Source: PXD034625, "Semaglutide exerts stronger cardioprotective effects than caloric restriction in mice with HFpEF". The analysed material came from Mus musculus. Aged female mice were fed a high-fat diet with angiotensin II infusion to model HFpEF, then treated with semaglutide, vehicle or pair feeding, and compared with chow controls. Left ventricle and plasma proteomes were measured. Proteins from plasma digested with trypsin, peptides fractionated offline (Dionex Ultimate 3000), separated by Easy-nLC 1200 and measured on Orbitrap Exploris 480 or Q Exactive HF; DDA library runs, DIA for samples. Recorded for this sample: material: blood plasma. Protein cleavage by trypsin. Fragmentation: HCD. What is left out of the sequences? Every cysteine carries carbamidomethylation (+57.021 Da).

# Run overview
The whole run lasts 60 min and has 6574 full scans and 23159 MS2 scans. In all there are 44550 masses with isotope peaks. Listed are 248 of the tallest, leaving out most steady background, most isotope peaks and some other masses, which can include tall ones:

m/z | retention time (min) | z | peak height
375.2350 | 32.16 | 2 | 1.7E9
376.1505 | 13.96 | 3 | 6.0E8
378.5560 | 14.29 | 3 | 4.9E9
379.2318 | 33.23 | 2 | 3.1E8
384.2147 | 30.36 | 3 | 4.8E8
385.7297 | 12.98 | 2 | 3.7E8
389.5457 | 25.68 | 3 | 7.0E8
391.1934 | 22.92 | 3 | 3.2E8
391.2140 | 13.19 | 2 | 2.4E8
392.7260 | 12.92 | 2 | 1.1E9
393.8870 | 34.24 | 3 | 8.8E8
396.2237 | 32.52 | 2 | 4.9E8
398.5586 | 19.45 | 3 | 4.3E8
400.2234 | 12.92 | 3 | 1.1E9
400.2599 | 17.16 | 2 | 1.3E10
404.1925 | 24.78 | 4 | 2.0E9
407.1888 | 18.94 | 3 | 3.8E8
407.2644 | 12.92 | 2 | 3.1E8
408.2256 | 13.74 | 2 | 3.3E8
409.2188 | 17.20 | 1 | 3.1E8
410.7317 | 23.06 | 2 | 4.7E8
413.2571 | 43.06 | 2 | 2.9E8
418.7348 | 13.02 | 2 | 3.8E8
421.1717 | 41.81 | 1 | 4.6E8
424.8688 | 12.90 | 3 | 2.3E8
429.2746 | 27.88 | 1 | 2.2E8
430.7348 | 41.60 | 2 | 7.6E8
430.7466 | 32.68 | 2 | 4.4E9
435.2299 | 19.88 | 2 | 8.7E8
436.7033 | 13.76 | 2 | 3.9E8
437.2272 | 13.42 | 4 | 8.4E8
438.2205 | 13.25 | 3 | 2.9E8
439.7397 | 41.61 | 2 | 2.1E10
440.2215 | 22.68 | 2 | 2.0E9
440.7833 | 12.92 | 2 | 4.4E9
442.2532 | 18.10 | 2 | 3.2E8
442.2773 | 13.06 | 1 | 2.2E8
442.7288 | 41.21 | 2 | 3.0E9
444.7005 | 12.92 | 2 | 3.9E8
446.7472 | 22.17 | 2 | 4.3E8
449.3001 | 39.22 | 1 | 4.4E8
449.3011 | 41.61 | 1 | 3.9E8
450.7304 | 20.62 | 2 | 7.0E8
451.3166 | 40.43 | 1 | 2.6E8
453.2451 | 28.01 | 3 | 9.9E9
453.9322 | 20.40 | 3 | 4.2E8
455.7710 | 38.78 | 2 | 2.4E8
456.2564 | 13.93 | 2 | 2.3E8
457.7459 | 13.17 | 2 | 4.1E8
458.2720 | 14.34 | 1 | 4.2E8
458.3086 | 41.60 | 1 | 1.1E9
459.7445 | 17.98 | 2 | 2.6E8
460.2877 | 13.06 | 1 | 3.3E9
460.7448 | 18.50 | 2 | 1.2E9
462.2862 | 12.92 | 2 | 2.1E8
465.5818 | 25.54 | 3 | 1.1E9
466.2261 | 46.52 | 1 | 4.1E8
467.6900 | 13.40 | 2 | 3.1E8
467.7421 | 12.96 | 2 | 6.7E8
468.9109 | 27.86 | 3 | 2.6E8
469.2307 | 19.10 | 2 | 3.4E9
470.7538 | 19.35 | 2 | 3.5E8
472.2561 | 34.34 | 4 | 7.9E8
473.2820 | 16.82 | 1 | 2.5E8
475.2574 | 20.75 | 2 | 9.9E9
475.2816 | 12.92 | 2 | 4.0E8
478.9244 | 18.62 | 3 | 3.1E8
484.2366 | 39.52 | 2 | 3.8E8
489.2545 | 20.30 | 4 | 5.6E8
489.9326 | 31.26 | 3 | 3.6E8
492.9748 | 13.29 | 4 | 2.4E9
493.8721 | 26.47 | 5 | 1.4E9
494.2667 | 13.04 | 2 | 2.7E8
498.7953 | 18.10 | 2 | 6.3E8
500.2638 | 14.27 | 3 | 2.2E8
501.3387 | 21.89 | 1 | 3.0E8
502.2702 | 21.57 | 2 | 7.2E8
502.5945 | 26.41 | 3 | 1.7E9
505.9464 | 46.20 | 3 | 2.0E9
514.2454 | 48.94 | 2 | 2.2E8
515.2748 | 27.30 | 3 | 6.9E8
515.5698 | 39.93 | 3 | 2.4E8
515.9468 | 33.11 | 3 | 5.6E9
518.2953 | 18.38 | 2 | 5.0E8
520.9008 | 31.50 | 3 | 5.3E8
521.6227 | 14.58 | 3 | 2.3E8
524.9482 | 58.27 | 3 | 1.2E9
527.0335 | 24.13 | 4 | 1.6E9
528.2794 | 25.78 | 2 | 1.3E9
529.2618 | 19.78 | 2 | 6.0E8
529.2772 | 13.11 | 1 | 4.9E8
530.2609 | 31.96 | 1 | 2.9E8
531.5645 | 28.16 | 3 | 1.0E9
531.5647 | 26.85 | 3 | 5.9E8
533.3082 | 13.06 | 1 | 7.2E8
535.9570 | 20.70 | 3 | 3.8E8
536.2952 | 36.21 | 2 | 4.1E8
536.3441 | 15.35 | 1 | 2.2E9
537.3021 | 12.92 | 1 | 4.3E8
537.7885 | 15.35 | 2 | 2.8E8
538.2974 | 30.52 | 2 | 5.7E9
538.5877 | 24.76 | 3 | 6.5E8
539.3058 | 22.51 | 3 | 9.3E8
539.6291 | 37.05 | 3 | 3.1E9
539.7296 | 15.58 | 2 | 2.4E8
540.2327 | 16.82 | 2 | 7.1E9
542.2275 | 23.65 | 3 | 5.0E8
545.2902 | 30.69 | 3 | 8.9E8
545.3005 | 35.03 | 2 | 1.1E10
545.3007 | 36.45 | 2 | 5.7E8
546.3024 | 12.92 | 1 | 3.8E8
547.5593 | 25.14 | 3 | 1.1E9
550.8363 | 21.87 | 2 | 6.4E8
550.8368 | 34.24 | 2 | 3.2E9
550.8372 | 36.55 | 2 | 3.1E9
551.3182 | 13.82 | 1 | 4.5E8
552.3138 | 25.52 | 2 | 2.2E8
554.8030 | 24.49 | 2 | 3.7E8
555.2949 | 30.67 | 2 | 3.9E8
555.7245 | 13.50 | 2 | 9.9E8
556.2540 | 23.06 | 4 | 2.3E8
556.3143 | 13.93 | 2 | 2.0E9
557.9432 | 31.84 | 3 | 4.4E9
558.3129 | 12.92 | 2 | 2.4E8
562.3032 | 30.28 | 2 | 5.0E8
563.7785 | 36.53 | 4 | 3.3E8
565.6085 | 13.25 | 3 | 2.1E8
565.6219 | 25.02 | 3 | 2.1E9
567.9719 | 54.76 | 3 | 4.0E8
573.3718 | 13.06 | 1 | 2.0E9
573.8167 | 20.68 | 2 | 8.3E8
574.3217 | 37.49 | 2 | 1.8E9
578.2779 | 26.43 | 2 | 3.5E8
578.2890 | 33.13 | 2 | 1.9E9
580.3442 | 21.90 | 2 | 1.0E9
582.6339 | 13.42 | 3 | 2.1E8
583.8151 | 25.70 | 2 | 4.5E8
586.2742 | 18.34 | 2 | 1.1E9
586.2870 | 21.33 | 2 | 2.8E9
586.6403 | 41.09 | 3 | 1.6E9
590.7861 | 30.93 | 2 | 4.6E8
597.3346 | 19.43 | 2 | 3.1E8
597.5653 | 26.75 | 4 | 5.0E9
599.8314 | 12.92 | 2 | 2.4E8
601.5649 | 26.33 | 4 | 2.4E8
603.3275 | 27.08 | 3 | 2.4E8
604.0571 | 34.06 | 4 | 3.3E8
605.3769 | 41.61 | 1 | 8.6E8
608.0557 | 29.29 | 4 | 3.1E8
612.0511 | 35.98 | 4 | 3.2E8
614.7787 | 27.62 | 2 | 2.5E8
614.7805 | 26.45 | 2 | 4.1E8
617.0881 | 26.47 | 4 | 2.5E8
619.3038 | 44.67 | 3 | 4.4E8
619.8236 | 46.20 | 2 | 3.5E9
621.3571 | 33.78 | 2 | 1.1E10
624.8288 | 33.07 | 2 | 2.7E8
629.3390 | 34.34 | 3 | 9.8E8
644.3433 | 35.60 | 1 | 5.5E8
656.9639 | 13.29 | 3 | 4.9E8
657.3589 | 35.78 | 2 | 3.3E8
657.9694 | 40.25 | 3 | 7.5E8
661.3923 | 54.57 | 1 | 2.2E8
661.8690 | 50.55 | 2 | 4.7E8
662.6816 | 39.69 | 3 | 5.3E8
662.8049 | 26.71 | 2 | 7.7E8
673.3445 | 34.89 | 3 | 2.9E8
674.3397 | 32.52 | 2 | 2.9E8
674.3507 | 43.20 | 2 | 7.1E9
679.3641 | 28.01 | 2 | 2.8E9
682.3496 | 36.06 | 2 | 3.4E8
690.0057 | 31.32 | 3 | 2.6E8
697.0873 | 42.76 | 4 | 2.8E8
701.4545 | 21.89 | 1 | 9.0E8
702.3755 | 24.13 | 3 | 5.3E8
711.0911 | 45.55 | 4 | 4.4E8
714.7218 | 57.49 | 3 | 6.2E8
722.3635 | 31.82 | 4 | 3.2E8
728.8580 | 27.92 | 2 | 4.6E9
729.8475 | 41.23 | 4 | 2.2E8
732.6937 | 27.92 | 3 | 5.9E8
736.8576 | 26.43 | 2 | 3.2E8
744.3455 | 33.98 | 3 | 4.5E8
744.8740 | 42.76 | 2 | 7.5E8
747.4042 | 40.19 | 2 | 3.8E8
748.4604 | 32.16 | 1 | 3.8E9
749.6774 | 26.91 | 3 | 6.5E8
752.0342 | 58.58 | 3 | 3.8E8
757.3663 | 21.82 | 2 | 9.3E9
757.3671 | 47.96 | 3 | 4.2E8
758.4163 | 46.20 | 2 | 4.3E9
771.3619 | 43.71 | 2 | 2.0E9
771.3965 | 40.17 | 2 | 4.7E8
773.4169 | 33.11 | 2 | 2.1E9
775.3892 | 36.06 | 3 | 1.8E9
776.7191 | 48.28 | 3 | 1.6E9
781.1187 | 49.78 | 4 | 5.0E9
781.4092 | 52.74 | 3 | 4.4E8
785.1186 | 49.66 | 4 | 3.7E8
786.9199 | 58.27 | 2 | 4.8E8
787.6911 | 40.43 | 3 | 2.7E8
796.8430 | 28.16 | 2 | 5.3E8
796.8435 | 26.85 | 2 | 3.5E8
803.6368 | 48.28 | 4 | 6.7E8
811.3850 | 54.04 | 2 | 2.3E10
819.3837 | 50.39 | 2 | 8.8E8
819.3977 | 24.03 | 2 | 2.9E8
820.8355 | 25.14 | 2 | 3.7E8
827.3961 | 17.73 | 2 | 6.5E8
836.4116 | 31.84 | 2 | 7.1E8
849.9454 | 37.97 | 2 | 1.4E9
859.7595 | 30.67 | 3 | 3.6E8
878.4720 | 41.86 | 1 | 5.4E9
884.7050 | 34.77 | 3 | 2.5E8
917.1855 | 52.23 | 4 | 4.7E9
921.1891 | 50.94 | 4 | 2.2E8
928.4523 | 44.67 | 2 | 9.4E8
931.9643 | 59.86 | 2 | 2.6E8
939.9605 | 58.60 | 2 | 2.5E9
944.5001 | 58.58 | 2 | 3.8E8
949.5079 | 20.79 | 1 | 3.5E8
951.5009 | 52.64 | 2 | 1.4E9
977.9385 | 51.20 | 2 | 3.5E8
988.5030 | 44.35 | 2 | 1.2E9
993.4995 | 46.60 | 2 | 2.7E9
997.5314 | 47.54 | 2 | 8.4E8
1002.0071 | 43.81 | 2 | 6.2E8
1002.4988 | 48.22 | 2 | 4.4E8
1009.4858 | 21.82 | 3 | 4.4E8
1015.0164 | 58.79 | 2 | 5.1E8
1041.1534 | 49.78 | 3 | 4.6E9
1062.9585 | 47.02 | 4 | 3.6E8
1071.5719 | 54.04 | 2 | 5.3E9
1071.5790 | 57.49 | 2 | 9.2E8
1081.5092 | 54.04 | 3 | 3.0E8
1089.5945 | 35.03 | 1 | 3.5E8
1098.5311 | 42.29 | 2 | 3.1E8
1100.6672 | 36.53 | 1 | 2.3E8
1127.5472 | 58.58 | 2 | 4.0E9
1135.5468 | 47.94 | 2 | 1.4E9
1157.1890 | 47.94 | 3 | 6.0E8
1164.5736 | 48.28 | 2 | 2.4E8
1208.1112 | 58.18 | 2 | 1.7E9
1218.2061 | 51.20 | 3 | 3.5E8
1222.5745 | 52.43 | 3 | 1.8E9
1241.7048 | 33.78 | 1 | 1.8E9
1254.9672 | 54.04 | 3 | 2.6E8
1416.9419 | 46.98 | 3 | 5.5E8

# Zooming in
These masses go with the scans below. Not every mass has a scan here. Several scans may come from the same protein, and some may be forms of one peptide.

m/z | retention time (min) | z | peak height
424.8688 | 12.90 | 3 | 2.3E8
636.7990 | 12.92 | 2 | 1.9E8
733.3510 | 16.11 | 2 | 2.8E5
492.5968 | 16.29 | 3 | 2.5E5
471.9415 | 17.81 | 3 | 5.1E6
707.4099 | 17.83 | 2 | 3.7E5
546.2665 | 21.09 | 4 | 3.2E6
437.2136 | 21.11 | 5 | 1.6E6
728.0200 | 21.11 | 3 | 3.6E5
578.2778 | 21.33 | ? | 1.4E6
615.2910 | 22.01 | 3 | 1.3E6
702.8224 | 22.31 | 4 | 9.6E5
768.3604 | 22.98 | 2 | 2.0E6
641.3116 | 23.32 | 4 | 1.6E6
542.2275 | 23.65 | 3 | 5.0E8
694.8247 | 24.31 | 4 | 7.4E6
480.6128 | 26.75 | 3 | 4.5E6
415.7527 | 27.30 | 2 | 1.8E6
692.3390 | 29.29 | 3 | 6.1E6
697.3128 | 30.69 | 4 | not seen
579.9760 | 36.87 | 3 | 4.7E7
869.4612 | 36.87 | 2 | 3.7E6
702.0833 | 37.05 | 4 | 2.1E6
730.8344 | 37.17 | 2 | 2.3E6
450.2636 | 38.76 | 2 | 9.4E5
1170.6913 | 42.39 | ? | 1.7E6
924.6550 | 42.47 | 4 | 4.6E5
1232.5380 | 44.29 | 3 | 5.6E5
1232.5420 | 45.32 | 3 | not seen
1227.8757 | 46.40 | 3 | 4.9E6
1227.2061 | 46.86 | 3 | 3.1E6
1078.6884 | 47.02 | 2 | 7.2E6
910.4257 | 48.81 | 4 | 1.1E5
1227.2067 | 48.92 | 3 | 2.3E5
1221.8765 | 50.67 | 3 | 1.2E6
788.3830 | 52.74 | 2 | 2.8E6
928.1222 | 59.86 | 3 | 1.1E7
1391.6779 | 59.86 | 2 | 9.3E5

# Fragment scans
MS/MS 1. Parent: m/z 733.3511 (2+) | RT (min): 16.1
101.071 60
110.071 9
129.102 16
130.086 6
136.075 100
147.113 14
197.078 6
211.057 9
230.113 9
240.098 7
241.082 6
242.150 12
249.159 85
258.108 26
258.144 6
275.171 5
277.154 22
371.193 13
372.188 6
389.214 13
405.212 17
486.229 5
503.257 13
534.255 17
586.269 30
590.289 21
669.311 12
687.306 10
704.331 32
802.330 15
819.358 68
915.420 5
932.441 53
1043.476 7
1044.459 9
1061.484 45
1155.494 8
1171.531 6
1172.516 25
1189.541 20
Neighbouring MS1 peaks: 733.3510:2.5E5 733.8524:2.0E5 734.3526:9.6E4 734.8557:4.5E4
First choice: YLQEIDNSNNQK - 0.75
Fragment assignments:
147.113 y(1)
275.171 y(2)
389.214 y(3)
503.257 y(4)
590.289 y(5)
704.331 y(6)
819.358 y(7)
932.441 y(8)
1061.484 y(9)
1189.541 y(10)
277.154 b(2)
405.212 b(3)
534.255 b(4)
129.102 y(1)-18
130.086 y(1)-17
258.144 y(2)-17
372.188 y(3)-17
486.229 y(4)-17
687.306 y(6)-17
802.330 y(7)-17
915.420 y(8)-17
1043.476 y(9)-18
1044.459 y(9)-17
1171.531 y(10)-18
1172.516 y(10)-17
586.269 y(10)-18^2
249.159 a(2)
230.113 QE-28 internal
240.098 QE-18 internal
242.150 LQ internal
258.108 QE internal
371.193 LQE internal
101.071 immonium Q
136.075 immonium Y

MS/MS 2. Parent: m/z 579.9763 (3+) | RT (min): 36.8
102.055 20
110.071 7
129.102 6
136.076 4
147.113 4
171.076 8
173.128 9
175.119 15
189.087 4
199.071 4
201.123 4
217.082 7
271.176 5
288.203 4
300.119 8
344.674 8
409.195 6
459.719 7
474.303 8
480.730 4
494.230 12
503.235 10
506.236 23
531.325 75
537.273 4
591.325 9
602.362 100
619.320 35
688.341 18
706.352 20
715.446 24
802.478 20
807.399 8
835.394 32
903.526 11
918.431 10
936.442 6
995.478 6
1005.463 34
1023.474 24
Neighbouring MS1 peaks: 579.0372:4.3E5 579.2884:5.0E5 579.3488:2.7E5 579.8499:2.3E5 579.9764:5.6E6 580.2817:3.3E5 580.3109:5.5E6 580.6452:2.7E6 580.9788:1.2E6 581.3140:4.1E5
First choice: RDAYISETSIAGSVLR - 0.99
Fragment assignments:
175.119 y(1)
288.203 y(2)
474.303 y(4)
531.325 y(5)
602.362 y(6)
715.446 y(7)
802.478 y(8)
903.526 y(9)
506.236 b(4)
619.320 b(5)
706.352 b(6)
835.394 b(7)
936.442 b(8)
1023.474 b(9)
271.176 y(2)-17
688.341 b(6)-18
344.674 b(6)-18^2
409.195 b(7)-18^2
918.431 b(8)-18
459.719 b(8)-18^2
1005.463 b(9)-18
503.235 b(9)-18^2
591.325 a(5)
807.399 a(7)
995.478 a(9)
171.076 TS-18 internal
173.128 IS-28 internal
189.087 TS internal
199.071 SE-18 internal
201.123 IS internal
217.082 SE internal
102.055 immonium E
136.076 immonium Y

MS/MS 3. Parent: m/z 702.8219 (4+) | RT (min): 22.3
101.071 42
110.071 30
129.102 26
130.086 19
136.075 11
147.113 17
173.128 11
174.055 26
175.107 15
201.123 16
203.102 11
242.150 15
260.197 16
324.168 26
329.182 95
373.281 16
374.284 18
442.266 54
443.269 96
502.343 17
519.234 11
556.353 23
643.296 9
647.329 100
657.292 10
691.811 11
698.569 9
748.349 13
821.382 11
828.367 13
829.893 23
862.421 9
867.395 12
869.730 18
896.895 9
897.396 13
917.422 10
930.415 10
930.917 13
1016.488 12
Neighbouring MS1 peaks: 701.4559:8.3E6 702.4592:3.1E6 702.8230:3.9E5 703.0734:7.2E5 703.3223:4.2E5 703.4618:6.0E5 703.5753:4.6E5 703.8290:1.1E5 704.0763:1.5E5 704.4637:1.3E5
First choice: TTGGKDEEVVHCLSAGW[Dioxidation]SSQPSCRK - 0.40
Fragment assignments:
147.113 y(1)
647.329 y(5)
324.168 y(5)^2
862.421 y(7)
691.811 y(12)^2
748.349 y(13)^2
828.367 y(14)^2
896.895 y(15)^2
203.102 b(2)
917.422 b(9)
1016.488 b(10)
657.292 b(12)^2
821.382 b(16)^2
930.415 b(17)^2
129.102 y(1)-18
130.086 y(1)-17
175.107 a(2)
698.569 precursor-17^4
329.182 LSAG internal
101.071 immonium Q
110.071 immonium H
897.396 y(15)^2+i
930.917 b(17)^2+i

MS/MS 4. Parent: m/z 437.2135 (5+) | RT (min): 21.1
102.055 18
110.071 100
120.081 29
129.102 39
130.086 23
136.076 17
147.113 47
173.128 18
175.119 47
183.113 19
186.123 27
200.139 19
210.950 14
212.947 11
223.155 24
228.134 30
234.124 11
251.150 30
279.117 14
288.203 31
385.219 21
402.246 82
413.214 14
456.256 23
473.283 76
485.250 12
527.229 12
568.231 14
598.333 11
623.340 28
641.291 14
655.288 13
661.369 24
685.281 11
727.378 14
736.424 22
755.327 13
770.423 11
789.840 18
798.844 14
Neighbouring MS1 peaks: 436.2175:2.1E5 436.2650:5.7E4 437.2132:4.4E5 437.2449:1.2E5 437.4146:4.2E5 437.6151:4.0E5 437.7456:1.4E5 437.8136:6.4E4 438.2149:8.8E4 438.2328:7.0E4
First choice: LNFSHGSHEYHAESIANIR - 0.90
Fragment assignments:
175.119 y(1)
288.203 y(2)
402.246 y(3)
473.283 y(4)
228.134 b(2)
655.288 b(11)^2
755.327 b(13)^2
798.844 b(14)^2
385.219 y(3)-17
456.256 y(4)-17
789.840 b(14)-18^2
200.139 a(2)
102.055 immonium E
110.071 immonium H
120.081 immonium F
136.076 immonium Y

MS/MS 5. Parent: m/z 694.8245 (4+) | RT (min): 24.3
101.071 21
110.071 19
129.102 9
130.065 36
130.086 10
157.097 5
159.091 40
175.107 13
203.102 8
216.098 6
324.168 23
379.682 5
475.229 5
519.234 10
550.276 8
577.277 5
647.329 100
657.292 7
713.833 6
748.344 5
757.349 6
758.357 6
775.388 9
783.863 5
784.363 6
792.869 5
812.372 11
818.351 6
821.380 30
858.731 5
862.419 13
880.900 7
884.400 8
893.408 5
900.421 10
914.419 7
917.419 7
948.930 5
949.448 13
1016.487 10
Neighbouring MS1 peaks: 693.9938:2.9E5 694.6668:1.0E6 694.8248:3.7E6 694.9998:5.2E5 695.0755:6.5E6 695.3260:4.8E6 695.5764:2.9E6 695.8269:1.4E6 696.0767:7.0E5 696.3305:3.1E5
First choice: TTGGKDEEVVHCLSAGWSSQPSCRK - 0.99
Fragment assignments:
550.276 y(4)
647.329 y(5)
324.168 y(5)^2
775.388 y(6)
862.419 y(7)
949.448 y(8)
475.229 y(8)^2
812.372 y(14)^2
880.900 y(15)^2
858.731 y(23)^3
203.102 b(2)
818.351 b(8)
917.419 b(9)
1016.487 b(10)
577.277 b(11)^2
657.292 b(12)^2
713.833 b(13)^2
757.349 b(14)^2
792.869 b(15)^2
821.380 b(16)^2
914.419 b(17)^2
129.102 y(1)-18
130.086 y(1)-17
758.357 y(6)-17
379.682 y(6)-17^2
748.344 b(14)-18^2
783.863 b(15)-18^2
784.363 b(15)-17^2
948.930 b(18)-18^2
175.107 a(2)
216.098 SQ internal
101.071 immonium Q
110.071 immonium H
159.091 immonium W

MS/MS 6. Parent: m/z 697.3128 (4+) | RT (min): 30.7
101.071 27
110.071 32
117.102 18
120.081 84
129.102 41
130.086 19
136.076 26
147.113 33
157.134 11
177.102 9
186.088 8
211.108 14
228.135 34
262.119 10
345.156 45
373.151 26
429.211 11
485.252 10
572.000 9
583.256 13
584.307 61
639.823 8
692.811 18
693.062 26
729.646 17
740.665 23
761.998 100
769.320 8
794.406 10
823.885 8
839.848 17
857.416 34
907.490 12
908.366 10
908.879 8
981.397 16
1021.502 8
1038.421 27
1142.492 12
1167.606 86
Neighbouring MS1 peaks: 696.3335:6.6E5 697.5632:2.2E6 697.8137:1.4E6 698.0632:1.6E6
First choice: QGGFLPGGGSLHSAM[Oxidation]TPHGPDADCFEK - 0.90
Fragment assignments:
147.113 y(1)
583.256 y(4)
769.320 y(6)
981.397 y(8)
1038.421 y(9)
839.848 y(15)^2
729.646 y(21)^3
1142.492 y(22)^2
761.998 y(22)^3
186.088 b(2)
129.102 y(1)-18
130.086 y(1)-17
373.151 b(4)-17
485.252 b(5)-18
101.071 a(1)
692.811 precursor-18^4
693.062 precursor-17^4
262.119 GGF internal
110.071 immonium H
120.081 immonium F

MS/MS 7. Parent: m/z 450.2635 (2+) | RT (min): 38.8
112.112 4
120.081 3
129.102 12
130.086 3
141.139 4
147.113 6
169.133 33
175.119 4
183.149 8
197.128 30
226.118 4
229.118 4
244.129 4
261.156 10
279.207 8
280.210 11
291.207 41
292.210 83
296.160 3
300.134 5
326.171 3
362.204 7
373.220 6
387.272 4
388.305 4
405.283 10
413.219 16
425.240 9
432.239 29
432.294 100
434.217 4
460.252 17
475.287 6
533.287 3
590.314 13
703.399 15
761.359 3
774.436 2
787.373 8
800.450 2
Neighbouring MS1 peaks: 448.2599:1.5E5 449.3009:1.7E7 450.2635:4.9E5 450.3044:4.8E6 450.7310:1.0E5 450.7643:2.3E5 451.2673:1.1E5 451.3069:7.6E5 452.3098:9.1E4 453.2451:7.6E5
First choice: [Delta:H(2)C(2)]-VAIDLTNK - 0.85
Fragment assignments:
147.113 y(1)
261.156 y(2)
362.204 y(3)
475.287 y(4)
590.314 y(5)
703.399 y(6)
774.436 y(7)
197.128 b(2)
425.240 b(4)
129.102 y(1)-18
130.086 y(1)-17
244.129 y(2)-17
169.133 a(2)

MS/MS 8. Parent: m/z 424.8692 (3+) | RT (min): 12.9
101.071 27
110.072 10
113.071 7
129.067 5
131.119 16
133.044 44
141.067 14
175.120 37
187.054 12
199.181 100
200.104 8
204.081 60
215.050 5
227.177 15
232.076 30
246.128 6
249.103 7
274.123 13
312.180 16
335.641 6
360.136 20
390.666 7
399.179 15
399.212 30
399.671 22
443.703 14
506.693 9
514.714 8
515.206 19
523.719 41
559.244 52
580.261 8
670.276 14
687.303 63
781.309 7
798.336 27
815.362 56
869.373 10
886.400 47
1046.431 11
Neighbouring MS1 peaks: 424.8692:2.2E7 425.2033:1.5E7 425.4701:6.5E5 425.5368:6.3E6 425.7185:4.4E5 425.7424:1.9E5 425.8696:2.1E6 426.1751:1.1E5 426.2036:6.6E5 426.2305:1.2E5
First choice: IICAQQCSHR - 0.99
Fragment assignments:
175.120 y(1)
312.180 y(2)
399.212 y(3)
559.244 y(4)
687.303 y(5)
815.362 y(6)
886.400 y(7)
443.703 y(7)^2
1046.431 y(8)
523.719 y(8)^2
580.261 y(9)^2
227.177 b(2)
670.276 y(5)-17
335.641 y(5)-17^2
798.336 y(6)-17
399.179 y(6)-18^2
399.671 y(6)-17^2
869.373 y(7)-17
514.714 y(8)-18^2
515.206 y(8)-17^2
199.181 a(2)
200.104 AQ internal
204.081 CA-28 internal
232.076 CA internal
246.128 IC-28 internal
274.123 IC internal
360.136 CAQ internal
101.071 immonium Q
110.072 immonium H
133.044 immonium C(cam)

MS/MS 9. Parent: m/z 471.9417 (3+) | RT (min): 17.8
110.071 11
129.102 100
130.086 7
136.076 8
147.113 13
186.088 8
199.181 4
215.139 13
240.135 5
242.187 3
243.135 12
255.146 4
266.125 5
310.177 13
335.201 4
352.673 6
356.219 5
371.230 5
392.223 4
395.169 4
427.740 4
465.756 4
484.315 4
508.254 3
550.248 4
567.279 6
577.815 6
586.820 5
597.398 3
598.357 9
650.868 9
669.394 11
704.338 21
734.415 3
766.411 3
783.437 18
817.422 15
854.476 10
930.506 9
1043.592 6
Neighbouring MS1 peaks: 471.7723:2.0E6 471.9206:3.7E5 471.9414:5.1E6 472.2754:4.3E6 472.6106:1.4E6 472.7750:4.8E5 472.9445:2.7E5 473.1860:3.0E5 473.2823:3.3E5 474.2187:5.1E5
First choice: IKELIIHQEYK - 0.99
Fragment assignments:
147.113 y(1)
310.177 y(2)
567.279 y(4)
704.338 y(5)
352.673 y(5)^2
817.422 y(6)
930.506 y(7)
465.756 y(7)^2
1043.592 y(8)
586.820 y(9)^2
650.868 y(10)^2
242.187 b(2)
371.230 b(3)
484.315 b(4)
597.398 b(5)
129.102 y(1)-18
130.086 y(1)-17
550.248 y(4)-17
577.815 y(9)-18^2
215.139 EL-28 internal
243.135 EL internal
266.125 HQ internal
356.219 ELI internal
395.169 HQE internal
508.254 IHQE internal
110.071 immonium H
136.076 immonium Y

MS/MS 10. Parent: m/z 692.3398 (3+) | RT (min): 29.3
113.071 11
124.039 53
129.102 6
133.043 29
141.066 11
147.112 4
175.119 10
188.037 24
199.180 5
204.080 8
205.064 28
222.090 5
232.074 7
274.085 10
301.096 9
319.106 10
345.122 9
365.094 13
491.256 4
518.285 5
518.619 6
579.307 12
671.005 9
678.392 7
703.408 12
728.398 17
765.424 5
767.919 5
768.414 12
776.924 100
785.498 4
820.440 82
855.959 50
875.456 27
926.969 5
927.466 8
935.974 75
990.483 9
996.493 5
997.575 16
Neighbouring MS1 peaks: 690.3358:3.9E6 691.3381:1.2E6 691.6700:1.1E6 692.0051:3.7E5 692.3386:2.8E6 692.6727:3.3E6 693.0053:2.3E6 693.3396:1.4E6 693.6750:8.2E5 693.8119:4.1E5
First choice: GM[Oxidation]CASPPVIRN[Deamidated]GDIVSSAAR - 0.98
Fragment assignments:
175.119 y(1)
491.256 y(5)
703.408 y(7)
875.456 y(9)
990.483 y(10)
728.398 y(14)^2
776.924 y(15)^2
820.440 y(16)^2
855.959 y(17)^2
935.974 y(18)^2
205.064 b(2)
365.094 b(3)
767.919 y(15)-18^2
768.414 y(15)-17^2
926.969 y(18)-18^2
927.466 y(18)-17^2
141.066 b(2)-64
301.096 b(3)-64
671.005 precursor-64^3
204.080 CA-28 internal
232.074 CA internal
319.106 CAS internal
678.392 PPVIRN[Deamidated] internal
133.043 immonium C(cam)

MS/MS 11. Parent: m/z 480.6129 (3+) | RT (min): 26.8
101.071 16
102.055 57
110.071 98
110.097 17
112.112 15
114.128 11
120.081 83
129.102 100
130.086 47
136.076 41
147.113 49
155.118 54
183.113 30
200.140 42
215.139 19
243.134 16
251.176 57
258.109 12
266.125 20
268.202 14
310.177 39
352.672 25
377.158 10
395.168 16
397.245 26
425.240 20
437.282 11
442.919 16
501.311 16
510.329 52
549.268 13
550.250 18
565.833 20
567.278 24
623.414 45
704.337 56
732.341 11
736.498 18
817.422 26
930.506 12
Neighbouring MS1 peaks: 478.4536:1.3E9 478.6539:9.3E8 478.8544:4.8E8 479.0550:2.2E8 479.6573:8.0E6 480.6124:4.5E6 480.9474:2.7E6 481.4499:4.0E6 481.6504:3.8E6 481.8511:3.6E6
Against scan 9, the neutral mass is about 26.01 Da heavier. Recurring here: that scan's y(1), y(2), y(4), y(5), y(5)^2, y(6) and y(7). Shifted by that mass: that scan's b(2) to 268.202, b(3) to 397.245, b(4) to 510.329, b(5) to 623.414.
First choice: [Delta:H(2)C(2)]-IKELIIHQEYK - 0.85
Fragment assignments:
147.113 y(1)
310.177 y(2)
567.278 y(4)
704.337 y(5)
352.672 y(5)^2
817.422 y(6)
930.506 y(7)
268.202 b(2)
397.245 b(3)
510.329 b(4)
623.414 b(5)
736.498 b(6)
437.282 b(7)^2
501.311 b(8)^2
565.833 b(9)^2
129.102 y(1)-18
130.086 y(1)-17
549.268 y(4)-18
550.250 y(4)-17
251.176 b(2)-17
112.112 a(1)
215.139 EL-28 internal
243.134 EL internal
258.109 QE internal
266.125 HQ internal
377.158 HQE-18 internal
395.168 HQE internal
101.071 immonium Q
102.055 immonium E
110.071 immonium H
136.076 immonium Y

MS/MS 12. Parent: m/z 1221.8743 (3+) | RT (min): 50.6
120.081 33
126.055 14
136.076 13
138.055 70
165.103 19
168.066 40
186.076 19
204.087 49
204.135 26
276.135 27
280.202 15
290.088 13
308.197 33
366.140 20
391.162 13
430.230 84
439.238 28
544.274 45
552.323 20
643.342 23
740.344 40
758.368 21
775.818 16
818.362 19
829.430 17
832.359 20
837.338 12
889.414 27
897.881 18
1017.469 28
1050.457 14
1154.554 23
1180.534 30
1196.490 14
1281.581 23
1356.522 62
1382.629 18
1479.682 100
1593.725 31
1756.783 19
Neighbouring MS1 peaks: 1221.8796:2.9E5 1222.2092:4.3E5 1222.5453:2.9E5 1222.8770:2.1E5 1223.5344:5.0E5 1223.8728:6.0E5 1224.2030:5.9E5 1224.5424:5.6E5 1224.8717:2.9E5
First choice: FQDEATCKDTCPPLMLYNPTTYQMDVNPEGK - 0.99
Fragment assignments:
204.135 y(2)
430.230 y(4)
544.274 y(5)
643.342 y(6)
758.368 y(7)
889.414 y(8)
1017.469 y(9)
1180.534 y(10)
1281.581 y(11)
1382.629 y(12)
1479.682 y(13)
740.344 y(13)^2
1593.725 y(14)
1756.783 y(15)
1154.554 y(20)^2
276.135 b(2)
391.162 b(3)
1196.490 b(10)
1356.522 b(11)
775.818 b(13)^2
832.359 b(14)^2
897.881 b(15)^2
308.197 PPL internal
439.238 PPLM internal
552.323 PPLML internal
120.081 immonium F
136.076 immonium Y

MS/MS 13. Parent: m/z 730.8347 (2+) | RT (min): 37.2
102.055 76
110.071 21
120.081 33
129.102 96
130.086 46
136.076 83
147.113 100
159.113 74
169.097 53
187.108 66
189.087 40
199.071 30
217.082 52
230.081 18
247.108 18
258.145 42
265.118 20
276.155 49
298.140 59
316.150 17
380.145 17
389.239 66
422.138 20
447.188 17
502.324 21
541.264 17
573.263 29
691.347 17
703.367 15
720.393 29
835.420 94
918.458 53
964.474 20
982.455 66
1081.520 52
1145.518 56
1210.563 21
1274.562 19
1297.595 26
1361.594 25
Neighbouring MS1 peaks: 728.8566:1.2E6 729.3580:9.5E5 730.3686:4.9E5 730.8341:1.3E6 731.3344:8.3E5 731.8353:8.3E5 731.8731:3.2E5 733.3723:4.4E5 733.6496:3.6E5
First choice: VSEYM[Oxidation]DW[Dioxidation]ILEK - 0.90
Fragment assignments:
147.113 y(1)
276.155 y(2)
389.239 y(3)
502.324 y(4)
720.393 y(5)
835.420 y(6)
982.455 y(7)
1145.518 y(8)
573.263 y(8)^2
1274.562 y(9)
1361.594 y(10)
187.108 b(2)
316.150 b(3)
129.102 y(1)-18
130.086 y(1)-17
258.145 y(2)-18
703.367 y(5)-17
918.458 y(7)-64
1081.520 y(8)-64
541.264 y(8)-64^2
1210.563 y(9)-64
1297.595 y(10)-64
169.097 b(2)-18
298.140 b(3)-18
159.113 a(2)
189.087 SE-28 internal
199.071 SE-18 internal
217.082 SE internal
380.145 SEY internal
447.188 DW[Dioxidation]I internal
102.055 immonium E
136.076 immonium Y

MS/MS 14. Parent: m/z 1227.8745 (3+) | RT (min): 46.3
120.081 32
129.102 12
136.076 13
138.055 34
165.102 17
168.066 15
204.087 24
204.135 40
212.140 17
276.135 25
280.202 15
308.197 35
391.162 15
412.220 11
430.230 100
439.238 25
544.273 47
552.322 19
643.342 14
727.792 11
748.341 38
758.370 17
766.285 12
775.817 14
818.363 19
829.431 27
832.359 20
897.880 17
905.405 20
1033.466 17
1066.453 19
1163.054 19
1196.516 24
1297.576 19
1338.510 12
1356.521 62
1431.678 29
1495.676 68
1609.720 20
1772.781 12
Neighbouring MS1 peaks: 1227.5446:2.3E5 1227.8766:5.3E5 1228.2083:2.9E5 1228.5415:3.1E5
First choice: FQDEATCKDTCPPLMLYNPTTYQM[Oxidation]DVNPEGK at M+2 - 0.99
Fragment assignments:
204.135 y(2)
430.230 y(4)
544.273 y(5)
643.342 y(6)
758.370 y(7)
905.405 y(8)
1033.466 y(9)
1196.516 y(10)
1297.576 y(11)
1495.676 y(13)
748.341 y(13)^2
1609.720 y(14)
1772.781 y(15)
276.135 b(2)
391.162 b(3)
1356.521 b(11)
775.817 b(13)^2
832.359 b(14)^2
897.880 b(15)^2
129.102 y(1)-18
412.220 y(4)-18
1431.678 y(13)-64
1338.510 b(11)-18
308.197 PPL internal
439.238 PPLM internal
552.322 PPLML internal
120.081 immonium F
136.076 immonium Y

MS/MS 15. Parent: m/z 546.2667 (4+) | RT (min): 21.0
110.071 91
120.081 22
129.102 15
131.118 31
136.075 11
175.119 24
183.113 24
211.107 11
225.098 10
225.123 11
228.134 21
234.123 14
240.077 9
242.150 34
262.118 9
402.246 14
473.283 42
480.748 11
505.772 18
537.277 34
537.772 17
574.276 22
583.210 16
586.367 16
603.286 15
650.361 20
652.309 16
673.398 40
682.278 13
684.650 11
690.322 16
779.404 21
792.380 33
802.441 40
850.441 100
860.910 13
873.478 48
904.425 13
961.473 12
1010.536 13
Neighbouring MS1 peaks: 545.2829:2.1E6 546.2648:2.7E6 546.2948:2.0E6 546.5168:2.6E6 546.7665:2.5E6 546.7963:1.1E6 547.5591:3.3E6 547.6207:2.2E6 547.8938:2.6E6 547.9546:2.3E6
Same neutral mass as scan 4, at another charge and at about the same time. The peaks in common include that scan's b(2), y(1), y(3) and y(4).
First choice: LNFSHGSHEYHAESIANIR - 0.99
Fragment assignments:
175.119 y(1)
402.246 y(3)
473.283 y(4)
586.367 y(5)
673.398 y(6)
802.441 y(7)
873.478 y(8)
1010.536 y(9)
505.772 y(9)^2
792.380 y(14)^2
860.910 y(15)^2
574.276 y(15)^3
904.425 y(16)^2
603.286 y(16)^3
652.309 y(17)^3
690.322 y(18)^3
228.134 b(2)
211.107 b(2)-17
225.098 SH internal
234.123 NF-28 internal
262.118 NF internal
110.071 immonium H
120.081 immonium F
136.075 immonium Y

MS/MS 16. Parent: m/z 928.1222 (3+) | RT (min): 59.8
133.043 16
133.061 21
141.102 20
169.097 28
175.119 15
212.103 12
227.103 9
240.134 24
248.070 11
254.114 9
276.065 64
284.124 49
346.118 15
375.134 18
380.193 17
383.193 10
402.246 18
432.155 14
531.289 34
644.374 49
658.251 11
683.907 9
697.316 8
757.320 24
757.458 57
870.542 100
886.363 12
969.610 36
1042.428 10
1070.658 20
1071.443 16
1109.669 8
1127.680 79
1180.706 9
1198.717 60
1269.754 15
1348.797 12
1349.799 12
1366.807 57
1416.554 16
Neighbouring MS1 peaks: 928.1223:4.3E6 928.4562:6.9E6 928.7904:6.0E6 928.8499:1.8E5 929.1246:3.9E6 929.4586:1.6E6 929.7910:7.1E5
First choice: DCVGPEVENACANPAAGTVILLENLR - 0.99
Fragment assignments:
175.119 y(1)
402.246 y(3)
531.289 y(4)
644.374 y(5)
757.458 y(6)
870.542 y(7)
969.610 y(8)
1070.658 y(9)
1127.680 y(10)
1198.717 y(11)
1269.754 y(12)
1366.807 y(13)
683.907 y(13)^2
276.065 b(2)
375.134 b(3)
432.155 b(4)
658.251 b(6)
757.320 b(7)
886.363 b(8)
1071.443 b(10)
1416.554 b(13)
1109.669 y(10)-18
1180.706 y(11)-18
1348.797 y(13)-18
248.070 a(2)
141.102 PA-28 internal
169.097 PA internal
212.103 NP internal
227.103 PE internal
240.134 PAA internal
284.124 GPE internal
346.118 NAC internal
383.193 VGPE internal
133.043 immonium C(cam)
1349.799 y(13)-18+i

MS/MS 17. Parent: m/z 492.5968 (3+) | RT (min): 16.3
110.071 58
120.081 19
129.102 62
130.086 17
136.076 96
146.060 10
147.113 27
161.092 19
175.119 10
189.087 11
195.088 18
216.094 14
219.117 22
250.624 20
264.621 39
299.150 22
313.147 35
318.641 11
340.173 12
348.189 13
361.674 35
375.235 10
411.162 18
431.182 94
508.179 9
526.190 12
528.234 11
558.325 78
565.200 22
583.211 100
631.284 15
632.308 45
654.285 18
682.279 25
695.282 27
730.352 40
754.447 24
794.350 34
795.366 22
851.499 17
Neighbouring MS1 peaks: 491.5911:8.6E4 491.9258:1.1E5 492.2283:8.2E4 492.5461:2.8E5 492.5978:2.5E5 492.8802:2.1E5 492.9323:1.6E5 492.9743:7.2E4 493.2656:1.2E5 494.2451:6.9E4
First choice: NRCPPPPVPLNSK - 0.99
Fragment assignments:
147.113 y(1)
348.189 y(3)
558.325 y(5)
754.447 y(7)
851.499 y(8)
431.182 b(3)
216.094 b(3)^2
528.234 b(4)
264.621 b(4)^2
313.147 b(5)^2
361.674 b(6)^2
129.102 y(1)-18
130.086 y(1)-17

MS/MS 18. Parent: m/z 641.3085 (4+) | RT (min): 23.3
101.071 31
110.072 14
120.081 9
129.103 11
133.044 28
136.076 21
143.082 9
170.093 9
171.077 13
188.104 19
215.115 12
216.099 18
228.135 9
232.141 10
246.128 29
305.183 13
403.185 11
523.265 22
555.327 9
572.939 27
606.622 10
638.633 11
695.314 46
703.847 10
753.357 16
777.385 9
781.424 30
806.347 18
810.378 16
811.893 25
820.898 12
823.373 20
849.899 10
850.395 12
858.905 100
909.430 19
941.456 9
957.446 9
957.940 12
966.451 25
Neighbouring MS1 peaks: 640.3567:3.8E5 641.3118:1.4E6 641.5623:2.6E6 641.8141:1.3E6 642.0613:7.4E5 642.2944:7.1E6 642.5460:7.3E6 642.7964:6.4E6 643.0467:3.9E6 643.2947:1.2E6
First choice: STQTVAVHHPQYGFSVQGDYQGR - 0.90
Fragment assignments:
232.141 y(2)
523.265 y(4)
695.314 y(6)
823.373 y(7)
703.847 b(13)^2
777.385 b(14)^2
820.898 b(15)^2
215.115 y(2)-17
806.347 y(7)-17
403.185 y(7)-18^2
171.077 b(2)-18
811.893 b(15)-18^2
101.071 immonium Q
110.072 immonium H
120.081 immonium F
136.076 immonium Y

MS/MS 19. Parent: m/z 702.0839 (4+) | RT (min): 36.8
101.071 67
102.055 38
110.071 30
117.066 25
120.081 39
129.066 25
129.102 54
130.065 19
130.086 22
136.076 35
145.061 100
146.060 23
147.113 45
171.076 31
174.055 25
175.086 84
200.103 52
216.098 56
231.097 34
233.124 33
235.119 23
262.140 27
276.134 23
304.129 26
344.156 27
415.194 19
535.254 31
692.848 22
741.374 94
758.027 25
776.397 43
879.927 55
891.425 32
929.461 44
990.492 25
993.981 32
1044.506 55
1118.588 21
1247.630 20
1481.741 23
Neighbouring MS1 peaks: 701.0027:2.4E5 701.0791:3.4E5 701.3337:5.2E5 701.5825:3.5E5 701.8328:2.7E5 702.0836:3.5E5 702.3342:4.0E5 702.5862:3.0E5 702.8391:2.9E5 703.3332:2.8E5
First choice: unidentified

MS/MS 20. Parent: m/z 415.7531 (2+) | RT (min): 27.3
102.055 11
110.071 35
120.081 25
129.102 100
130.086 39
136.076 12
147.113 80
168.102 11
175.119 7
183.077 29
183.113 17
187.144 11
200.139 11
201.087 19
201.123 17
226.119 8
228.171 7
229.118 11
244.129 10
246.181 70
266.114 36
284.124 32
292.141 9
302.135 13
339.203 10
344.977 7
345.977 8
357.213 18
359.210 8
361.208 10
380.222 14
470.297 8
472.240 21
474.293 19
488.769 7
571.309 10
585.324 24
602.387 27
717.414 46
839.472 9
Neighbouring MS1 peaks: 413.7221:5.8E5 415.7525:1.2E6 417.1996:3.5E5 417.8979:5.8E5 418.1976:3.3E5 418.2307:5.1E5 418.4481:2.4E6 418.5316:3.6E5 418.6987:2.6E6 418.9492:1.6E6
First choice: LDKLDVK - 0.99
Fragment assignments:
147.113 y(1)
246.181 y(2)
361.208 y(3)
474.293 y(4)
602.387 y(5)
717.414 y(6)
359.210 y(6)^2
229.118 b(2)
357.213 b(3)
470.297 b(4)
585.324 b(5)
129.102 y(1)-18
130.086 y(1)-17
228.171 y(2)-18
339.203 b(3)-18
201.123 a(2)
244.129 DK internal
472.240 DKLD internal

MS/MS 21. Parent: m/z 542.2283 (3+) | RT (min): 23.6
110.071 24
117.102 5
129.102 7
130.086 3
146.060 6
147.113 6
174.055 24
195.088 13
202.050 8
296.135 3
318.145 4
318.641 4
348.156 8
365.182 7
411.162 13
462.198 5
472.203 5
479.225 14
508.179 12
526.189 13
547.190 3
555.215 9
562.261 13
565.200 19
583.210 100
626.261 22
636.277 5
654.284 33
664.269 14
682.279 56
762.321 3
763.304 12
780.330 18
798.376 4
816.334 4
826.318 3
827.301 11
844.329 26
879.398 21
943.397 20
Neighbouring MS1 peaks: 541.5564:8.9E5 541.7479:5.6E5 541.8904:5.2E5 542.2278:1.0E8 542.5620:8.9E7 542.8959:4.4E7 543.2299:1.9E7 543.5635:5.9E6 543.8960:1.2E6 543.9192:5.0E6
First choice: no peptide assigned

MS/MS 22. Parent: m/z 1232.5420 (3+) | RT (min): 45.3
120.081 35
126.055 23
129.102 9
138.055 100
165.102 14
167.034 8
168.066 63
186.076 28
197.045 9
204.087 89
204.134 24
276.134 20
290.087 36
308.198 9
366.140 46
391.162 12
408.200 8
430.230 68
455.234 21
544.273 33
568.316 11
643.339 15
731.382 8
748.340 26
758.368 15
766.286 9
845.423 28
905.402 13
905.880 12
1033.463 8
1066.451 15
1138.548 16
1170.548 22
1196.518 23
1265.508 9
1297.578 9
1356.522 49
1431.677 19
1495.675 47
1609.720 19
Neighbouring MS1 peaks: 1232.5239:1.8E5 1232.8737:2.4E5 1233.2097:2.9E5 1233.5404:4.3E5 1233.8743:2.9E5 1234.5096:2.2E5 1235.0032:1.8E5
Relative to scan 12, this peptide measures about 32.00 Da heavier. Shared peaks include scan 12's b(2), b(3), b(11), y(2), y(4), y(5), y(6) and y(7). Shifted by that mass, divided by the ion's charge: scan 12's y(20)^2 to 1170.548.
First choice: FQDEATCKDTCPPLM[Oxidation]LYNPTTYQM[Oxidation]DVNPEGK - 0.99
Fragment assignments:
204.134 y(2)
430.230 y(4)
544.273 y(5)
643.339 y(6)
758.368 y(7)
905.402 y(8)
1033.463 y(9)
1196.518 y(10)
1297.578 y(11)
1495.675 y(13)
748.340 y(13)^2
1609.720 y(14)
1170.548 y(20)^2
276.134 b(2)
391.162 b(3)
1356.522 b(11)
905.880 b(15)^2
129.102 y(1)-18
1431.677 y(13)-64
1138.548 y(20)-64^2
308.198 PPL internal
455.234 PPLM[Oxidation] internal
568.316 PPLM[Oxidation]L internal
731.382 PPLM[Oxidation]LY internal
120.081 immonium F

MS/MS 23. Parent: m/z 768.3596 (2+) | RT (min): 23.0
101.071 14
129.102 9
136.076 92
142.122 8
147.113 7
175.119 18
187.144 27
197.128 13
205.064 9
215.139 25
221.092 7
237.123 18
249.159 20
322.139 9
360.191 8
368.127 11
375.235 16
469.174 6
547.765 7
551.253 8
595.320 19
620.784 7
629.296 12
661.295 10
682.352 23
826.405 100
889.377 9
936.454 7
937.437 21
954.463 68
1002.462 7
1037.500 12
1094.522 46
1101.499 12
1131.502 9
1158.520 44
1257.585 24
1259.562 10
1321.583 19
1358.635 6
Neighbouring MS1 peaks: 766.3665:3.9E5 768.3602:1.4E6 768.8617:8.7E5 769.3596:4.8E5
First choice: ITYGM[Oxidation]QGSSGYSLR - 0.99
Fragment assignments:
175.119 y(1)
375.235 y(3)
595.320 y(5)
682.352 y(6)
826.405 y(8)
954.463 y(9)
1101.499 y(10)
551.253 y(10)^2
1158.520 y(11)
1321.583 y(12)
661.295 y(12)^2
215.139 b(2)
936.454 y(9)-18
937.437 y(9)-17
1037.500 y(10)-64
1094.522 y(11)-64
1257.585 y(12)-64
629.296 y(12)-64^2
1358.635 y(13)-64
197.128 b(2)-18
360.191 b(3)-18
187.144 a(2)
205.064 GM[Oxidation] internal
221.092 YG internal
322.139 TYG internal
368.127 YGM[Oxidation] internal
469.174 TYGM[Oxidation] internal
101.071 immonium Q
136.076 immonium Y

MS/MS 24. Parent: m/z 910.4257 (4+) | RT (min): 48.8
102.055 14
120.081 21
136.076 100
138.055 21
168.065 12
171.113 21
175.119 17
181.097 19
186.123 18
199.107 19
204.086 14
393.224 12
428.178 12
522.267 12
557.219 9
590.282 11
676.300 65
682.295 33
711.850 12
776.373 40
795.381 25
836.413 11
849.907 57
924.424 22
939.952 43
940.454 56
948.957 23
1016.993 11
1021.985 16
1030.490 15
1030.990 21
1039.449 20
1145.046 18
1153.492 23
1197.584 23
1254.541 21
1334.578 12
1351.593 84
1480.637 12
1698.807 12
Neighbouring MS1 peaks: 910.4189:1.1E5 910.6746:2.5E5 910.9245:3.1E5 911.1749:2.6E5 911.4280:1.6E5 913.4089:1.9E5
First choice: KLCM[Oxidation]AALKHQPQEFPTYVEPTNDEICEAFR - 0.90
Fragment assignments:
175.119 y(1)
393.224 y(3)
522.267 y(4)
682.295 y(5)
795.381 y(6)
924.424 y(7)
1039.449 y(8)
1153.492 y(9)
1254.541 y(10)
1351.593 y(11)
676.300 y(11)^2
1480.637 y(12)
1334.578 y(11)-17
940.454 b(16)-17^2
1021.985 b(17)-17^2
171.113 PT-28 internal
181.097 PT-18 internal
199.107 PT internal
428.178 PTND internal
557.219 PTNDE internal
590.282 PTYVE internal
102.055 immonium E
120.081 immonium F
136.076 immonium Y

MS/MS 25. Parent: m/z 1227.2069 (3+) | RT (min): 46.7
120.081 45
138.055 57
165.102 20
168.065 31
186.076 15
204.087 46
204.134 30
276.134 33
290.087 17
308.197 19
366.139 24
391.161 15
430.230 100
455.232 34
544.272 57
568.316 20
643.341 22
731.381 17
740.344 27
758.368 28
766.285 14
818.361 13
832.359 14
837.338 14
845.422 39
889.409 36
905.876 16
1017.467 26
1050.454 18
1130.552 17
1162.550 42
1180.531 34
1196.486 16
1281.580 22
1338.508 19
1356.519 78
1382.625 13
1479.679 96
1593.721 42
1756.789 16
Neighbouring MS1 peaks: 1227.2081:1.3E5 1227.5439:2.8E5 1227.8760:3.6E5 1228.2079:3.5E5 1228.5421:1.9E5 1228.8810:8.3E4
Relative to scan 22, the neutral mass is about 16.01 Da lighter. Shared peaks include that scan's b(3), b(11), b(15)^2, y(2), y(4), y(5), y(6) and y(7). Moved by the same mass: that scan's y(8) to 889.409, y(9) to 1017.467, y(10) to 1180.531, y(11) to 1281.580, y(13) to 1479.679.
First choice: FQDEATCKDTCPPLM[Oxidation]LYNPTTYQMDVNPEGK - 0.99
Fragment assignments:
204.134 y(2)
430.230 y(4)
544.272 y(5)
643.341 y(6)
758.368 y(7)
889.409 y(8)
1017.467 y(9)
1180.531 y(10)
1281.580 y(11)
1382.625 y(12)
1479.679 y(13)
740.344 y(13)^2
1593.721 y(14)
1756.789 y(15)
1162.550 y(20)^2
276.134 b(2)
391.161 b(3)
1196.486 b(10)
1356.519 b(11)
832.359 b(14)^2
905.876 b(15)^2
1130.552 y(20)-64^2
1338.508 b(11)-18
308.197 PPL internal
455.232 PPLM[Oxidation] internal
568.316 PPLM[Oxidation]L internal
731.381 PPLM[Oxidation]LY internal
120.081 immonium F

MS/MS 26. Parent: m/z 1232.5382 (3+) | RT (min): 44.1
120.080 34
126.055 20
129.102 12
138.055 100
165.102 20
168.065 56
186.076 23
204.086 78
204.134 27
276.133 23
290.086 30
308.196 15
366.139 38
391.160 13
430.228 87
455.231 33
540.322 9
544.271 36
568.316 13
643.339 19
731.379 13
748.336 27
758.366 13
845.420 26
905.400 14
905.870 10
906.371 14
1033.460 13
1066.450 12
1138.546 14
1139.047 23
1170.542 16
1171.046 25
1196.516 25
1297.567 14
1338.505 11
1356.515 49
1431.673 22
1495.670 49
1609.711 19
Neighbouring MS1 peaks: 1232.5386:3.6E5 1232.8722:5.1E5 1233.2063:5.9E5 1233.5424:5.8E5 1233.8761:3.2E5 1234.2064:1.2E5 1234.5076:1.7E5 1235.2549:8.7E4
The same precursor as scan 22. The peaks in common include scan 22's y(8), y(9), y(10), y(11), y(13), y(13)^2, y(14) and y(20)^2.
First choice: FQDEATCKDTCPPLM[Oxidation]LYNPTTYQM[Oxidation]DVNPEGK - 0.99
Fragment assignments:
204.134 y(2)
430.228 y(4)
544.271 y(5)
643.339 y(6)
758.366 y(7)
905.400 y(8)
1033.460 y(9)
1196.516 y(10)
1297.567 y(11)
1495.670 y(13)
748.336 y(13)^2
1609.711 y(14)
1170.542 y(20)^2
276.133 b(2)
391.160 b(3)
1356.515 b(11)
905.870 b(15)^2
129.102 y(1)-18
1431.673 y(13)-64
1138.546 y(20)-64^2
1338.505 b(11)-18
308.196 PPL internal
455.231 PPLM[Oxidation] internal
568.316 PPLM[Oxidation]L internal
731.379 PPLM[Oxidation]LY internal
120.080 immonium F
906.371 b(15)^2+i
1139.047 y(20)-64^2+i
1171.046 y(20)^2+i

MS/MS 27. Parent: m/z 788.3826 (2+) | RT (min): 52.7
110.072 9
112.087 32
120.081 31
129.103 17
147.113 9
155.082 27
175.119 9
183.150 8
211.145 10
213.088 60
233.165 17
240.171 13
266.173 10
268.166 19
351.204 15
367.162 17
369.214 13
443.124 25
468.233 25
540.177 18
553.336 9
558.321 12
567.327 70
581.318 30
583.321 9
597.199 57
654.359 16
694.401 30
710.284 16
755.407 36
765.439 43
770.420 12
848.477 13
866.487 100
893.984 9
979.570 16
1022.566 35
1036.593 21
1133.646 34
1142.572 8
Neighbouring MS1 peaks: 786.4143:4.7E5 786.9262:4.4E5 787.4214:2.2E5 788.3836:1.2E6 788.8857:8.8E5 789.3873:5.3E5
First choice: no peptide assigned

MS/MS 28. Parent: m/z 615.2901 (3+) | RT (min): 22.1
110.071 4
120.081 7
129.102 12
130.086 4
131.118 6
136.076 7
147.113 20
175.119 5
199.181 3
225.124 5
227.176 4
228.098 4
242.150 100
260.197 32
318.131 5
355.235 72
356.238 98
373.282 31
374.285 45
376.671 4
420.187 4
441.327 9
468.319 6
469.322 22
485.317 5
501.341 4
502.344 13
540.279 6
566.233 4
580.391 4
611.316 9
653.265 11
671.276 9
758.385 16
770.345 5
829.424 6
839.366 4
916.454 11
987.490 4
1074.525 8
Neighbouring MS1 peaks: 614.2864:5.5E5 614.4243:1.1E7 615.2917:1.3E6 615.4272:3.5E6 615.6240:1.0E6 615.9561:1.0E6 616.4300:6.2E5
First choice: HGGSASSSVSASAFATTYR - 0.99
Fragment assignments:
175.119 y(1)
540.279 y(4)
611.316 y(5)
758.385 y(6)
829.424 y(7)
916.454 y(8)
987.490 y(9)
1074.525 y(10)
671.276 b(8)
770.345 b(9)
566.233 b(7)-18
653.265 b(8)-18
376.671 b(9)-18^2
839.366 b(10)-18
420.187 b(10)-18^2
110.071 immonium H
120.081 immonium F
136.076 immonium Y

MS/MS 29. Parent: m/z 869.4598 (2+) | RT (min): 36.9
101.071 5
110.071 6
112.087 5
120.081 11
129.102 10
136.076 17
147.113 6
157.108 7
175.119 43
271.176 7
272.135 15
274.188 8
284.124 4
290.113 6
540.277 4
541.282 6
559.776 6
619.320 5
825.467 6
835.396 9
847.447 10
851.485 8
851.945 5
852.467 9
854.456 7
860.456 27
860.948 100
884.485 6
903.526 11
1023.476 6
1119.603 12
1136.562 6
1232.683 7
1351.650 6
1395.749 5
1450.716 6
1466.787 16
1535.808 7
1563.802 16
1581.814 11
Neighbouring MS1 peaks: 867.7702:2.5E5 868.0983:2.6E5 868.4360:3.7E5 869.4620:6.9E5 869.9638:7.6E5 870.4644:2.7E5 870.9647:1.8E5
Same neutral mass as scan 2, in a different charge state and at about the same time. Recurring here: scan 2's b(5), b(7), b(9), y(1) and y(9).
First choice: RDAYISETSIAGSVLR - 0.99
Fragment assignments:
175.119 y(1)
903.526 y(9)
1119.603 y(11)
1232.683 y(12)
1395.749 y(13)
1466.787 y(14)
1581.814 y(15)
272.135 b(2)
619.320 b(5)
835.396 b(7)
1023.476 b(9)
1136.562 b(10)
1351.650 b(13)
1450.716 b(14)
1563.802 b(15)
157.108 y(1)-18
271.176 y(2)-17
559.776 b(10)-18^2
1535.808 a(15)
860.456 precursor-18^2
860.948 precursor-17^2
112.087 immonium R-17
136.076 immonium Y

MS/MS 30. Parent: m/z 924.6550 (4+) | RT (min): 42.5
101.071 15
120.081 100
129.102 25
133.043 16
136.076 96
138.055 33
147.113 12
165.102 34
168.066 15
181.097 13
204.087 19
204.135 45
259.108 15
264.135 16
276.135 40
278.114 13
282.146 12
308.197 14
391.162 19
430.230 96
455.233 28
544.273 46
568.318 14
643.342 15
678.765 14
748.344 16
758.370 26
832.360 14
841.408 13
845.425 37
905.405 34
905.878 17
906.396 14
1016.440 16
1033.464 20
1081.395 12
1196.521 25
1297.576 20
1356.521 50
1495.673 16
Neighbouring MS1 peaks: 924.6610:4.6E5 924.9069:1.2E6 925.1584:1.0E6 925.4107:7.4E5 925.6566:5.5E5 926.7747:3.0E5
The same neutral mass as scan 26, at another charge, but 2 min earlier. Recurring here: scan 26's y(6), y(7), y(8), y(9), y(10), y(11), y(13) and y(13)^2.
First choice: FQDEATCKDTCPPLM[Oxidation]LYNPTTYQM[Oxidation]DVNPEGK - 0.99
Fragment assignments:
147.113 y(1)
204.135 y(2)
430.230 y(4)
544.273 y(5)
643.342 y(6)
758.370 y(7)
905.405 y(8)
1033.464 y(9)
1196.521 y(10)
1297.576 y(11)
1495.673 y(13)
748.344 y(13)^2
276.135 b(2)
391.162 b(3)
1356.521 b(11)
678.765 b(11)^2
832.360 b(14)^2
905.878 b(15)^2
129.102 y(1)-18
841.408 y(8)-64
1016.440 y(9)-17
259.108 b(2)-17
278.114 YN internal
308.197 PPL internal
455.233 PPLM[Oxidation] internal
568.318 PPLM[Oxidation]L internal
101.071 immonium Q
120.081 immonium F
133.043 immonium C(cam)
136.076 immonium Y

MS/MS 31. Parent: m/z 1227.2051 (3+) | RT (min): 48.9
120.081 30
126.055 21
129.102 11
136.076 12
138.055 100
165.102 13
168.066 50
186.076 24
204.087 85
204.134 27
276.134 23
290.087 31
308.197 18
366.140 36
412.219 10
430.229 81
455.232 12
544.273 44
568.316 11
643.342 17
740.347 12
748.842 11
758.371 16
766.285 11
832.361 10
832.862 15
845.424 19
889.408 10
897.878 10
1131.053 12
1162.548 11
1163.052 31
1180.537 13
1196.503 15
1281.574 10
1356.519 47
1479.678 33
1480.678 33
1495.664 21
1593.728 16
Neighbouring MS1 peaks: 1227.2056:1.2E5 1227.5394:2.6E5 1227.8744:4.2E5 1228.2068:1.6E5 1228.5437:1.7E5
The same precursor as scan 25, but 2 min later. Shared peaks include scan 25's y(7), y(8), y(10), y(11), y(13), y(13)^2, y(14) and y(20)^2.
First choice: FQDEATCKDTCPPLM[Oxidation]LYNPTTYQMDVNPEGK - 0.90
Fragment assignments:
204.134 y(2)
430.229 y(4)
544.273 y(5)
643.342 y(6)
758.371 y(7)
889.408 y(8)
1180.537 y(10)
1281.574 y(11)
1479.678 y(13)
740.347 y(13)^2
1593.728 y(14)
1162.548 y(20)^2
276.134 b(2)
1196.503 b(10)
1356.519 b(11)
832.361 b(14)^2
129.102 y(1)-18
412.219 y(4)-18
308.197 PPL internal
455.232 PPLM[Oxidation] internal
568.316 PPLM[Oxidation]L internal
120.081 immonium F
136.076 immonium Y
832.862 b(14)^2+i
1480.678 y(13)+i

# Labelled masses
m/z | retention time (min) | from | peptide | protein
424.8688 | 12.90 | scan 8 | IICAQQCSHR | Egfr
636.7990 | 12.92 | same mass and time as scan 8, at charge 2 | IICAQQCSHR | Egfr
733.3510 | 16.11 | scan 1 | YLQEIDNSNNQK (uncertain) | -
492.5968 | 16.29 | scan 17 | NRCPPPPVPLNSK | F13b
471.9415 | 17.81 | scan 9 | IKELIIHQEYK | Klkb1
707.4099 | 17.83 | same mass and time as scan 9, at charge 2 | IKELIIHQEYK | Klkb1
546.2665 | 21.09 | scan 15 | LNFSHGSHEYHAESIANIR | Pklr
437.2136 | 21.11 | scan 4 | LNFSHGSHEYHAESIANIR | Pklr
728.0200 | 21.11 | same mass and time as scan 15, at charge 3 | LNFSHGSHEYHAESIANIR | Pklr
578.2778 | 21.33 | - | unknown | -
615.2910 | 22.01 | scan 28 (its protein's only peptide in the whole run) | HGGSASSSVSASAFATTYR | Loxl1 (rests on one peptide)
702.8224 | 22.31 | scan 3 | TTGGKDEEVVHCLSAGW[Dioxidation]SSQPSCRK (only a guess) | F13b, if the peptide is right
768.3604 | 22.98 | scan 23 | ITYGM[Oxidation]QGSSGYSLR | Klkb1
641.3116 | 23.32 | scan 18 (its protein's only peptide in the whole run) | STQTVAVHHPQYGFSVQGDYQGR | Nectin3 (rests on one peptide)
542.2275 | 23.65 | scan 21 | unknown | -
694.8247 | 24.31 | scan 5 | TTGGKDEEVVHCLSAGWSSQPSCRK | F13b
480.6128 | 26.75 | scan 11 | [Delta:H(2)C(2)]-IKELIIHQEYK | Klkb1
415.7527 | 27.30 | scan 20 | LDKLDVK | Pgk1
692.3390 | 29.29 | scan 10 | GM[Oxidation]CASPPVIRN[Deamidated]GDIVSSAAR | F13b
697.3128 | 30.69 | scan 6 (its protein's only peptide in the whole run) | QGGFLPGGGSLHSAM[Oxidation]TPHGPDADCFEK | Hgd (rests on one peptide)
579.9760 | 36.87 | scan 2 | RDAYISETSIAGSVLR | F13b
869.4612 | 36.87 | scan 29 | RDAYISETSIAGSVLR | F13b
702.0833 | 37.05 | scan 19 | unknown | -
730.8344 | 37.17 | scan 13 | VSEYM[Oxidation]DW[Dioxidation]ILEK | Klkb1
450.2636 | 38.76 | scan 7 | [Delta:H(2)C(2)]-VAIDLTNK | Pla2g7
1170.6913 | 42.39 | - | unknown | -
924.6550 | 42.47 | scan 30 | FQDEATCKDTCPPLM[Oxidation]LYNPTTYQM[Oxidation]DVNPEGK | Egfr
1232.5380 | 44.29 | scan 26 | FQDEATCKDTCPPLM[Oxidation]LYNPTTYQM[Oxidation]DVNPEGK | Egfr
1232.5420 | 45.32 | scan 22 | FQDEATCKDTCPPLM[Oxidation]LYNPTTYQM[Oxidation]DVNPEGK | Egfr
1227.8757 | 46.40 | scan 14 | FQDEATCKDTCPPLMLYNPTTYQM[Oxidation]DVNPEGK at M+2 | Egfr
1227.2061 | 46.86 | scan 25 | FQDEATCKDTCPPLM[Oxidation]LYNPTTYQMDVNPEGK | Egfr
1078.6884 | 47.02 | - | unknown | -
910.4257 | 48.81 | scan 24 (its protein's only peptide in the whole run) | KLCM[Oxidation]AALKHQPQEFPTYVEPTNDEICEAFR | GC of Bos taurus, a contaminant (rests on one peptide)
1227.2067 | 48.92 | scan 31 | FQDEATCKDTCPPLM[Oxidation]LYNPTTYQMDVNPEGK | Egfr
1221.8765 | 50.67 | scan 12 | FQDEATCKDTCPPLMLYNPTTYQMDVNPEGK | Egfr
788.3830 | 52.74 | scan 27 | unknown | -
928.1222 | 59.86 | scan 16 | DCVGPEVENACANPAAGTVILLENLR | Pgk1
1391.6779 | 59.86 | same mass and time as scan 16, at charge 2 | DCVGPEVENACANPAAGTVILLENLR | Pgk1

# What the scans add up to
- Scans 2, 5, 10, 17 and 29: 4 peptides of Coagulation factor XIII B chain (F13b, Q07968). These scans cover residues 125-149, 273-285, 523-542 and 619-634 of its 669 residues. Scan 3 may belong here too.
- Scans 8, 12, 14, 22, 25, 26, 30 and 31: 2 peptides of Epidermal growth factor receptor (Egfr, Q01279). These scans cover residues 213-222 and 254-284 of its 1210 residues.
- Scans 9, 11, 13 and 23: 3 peptides of Plasma kallikrein (Klkb1, P26262). These scans cover residues 360-373, 466-476 and 614-624 of its 638 residues.
- Scans 16 and 20: 2 peptides of Phosphoglycerate kinase 1 (Pgk1, P09411). These scans cover residues 9-15 and 98-123 of its 417 residues.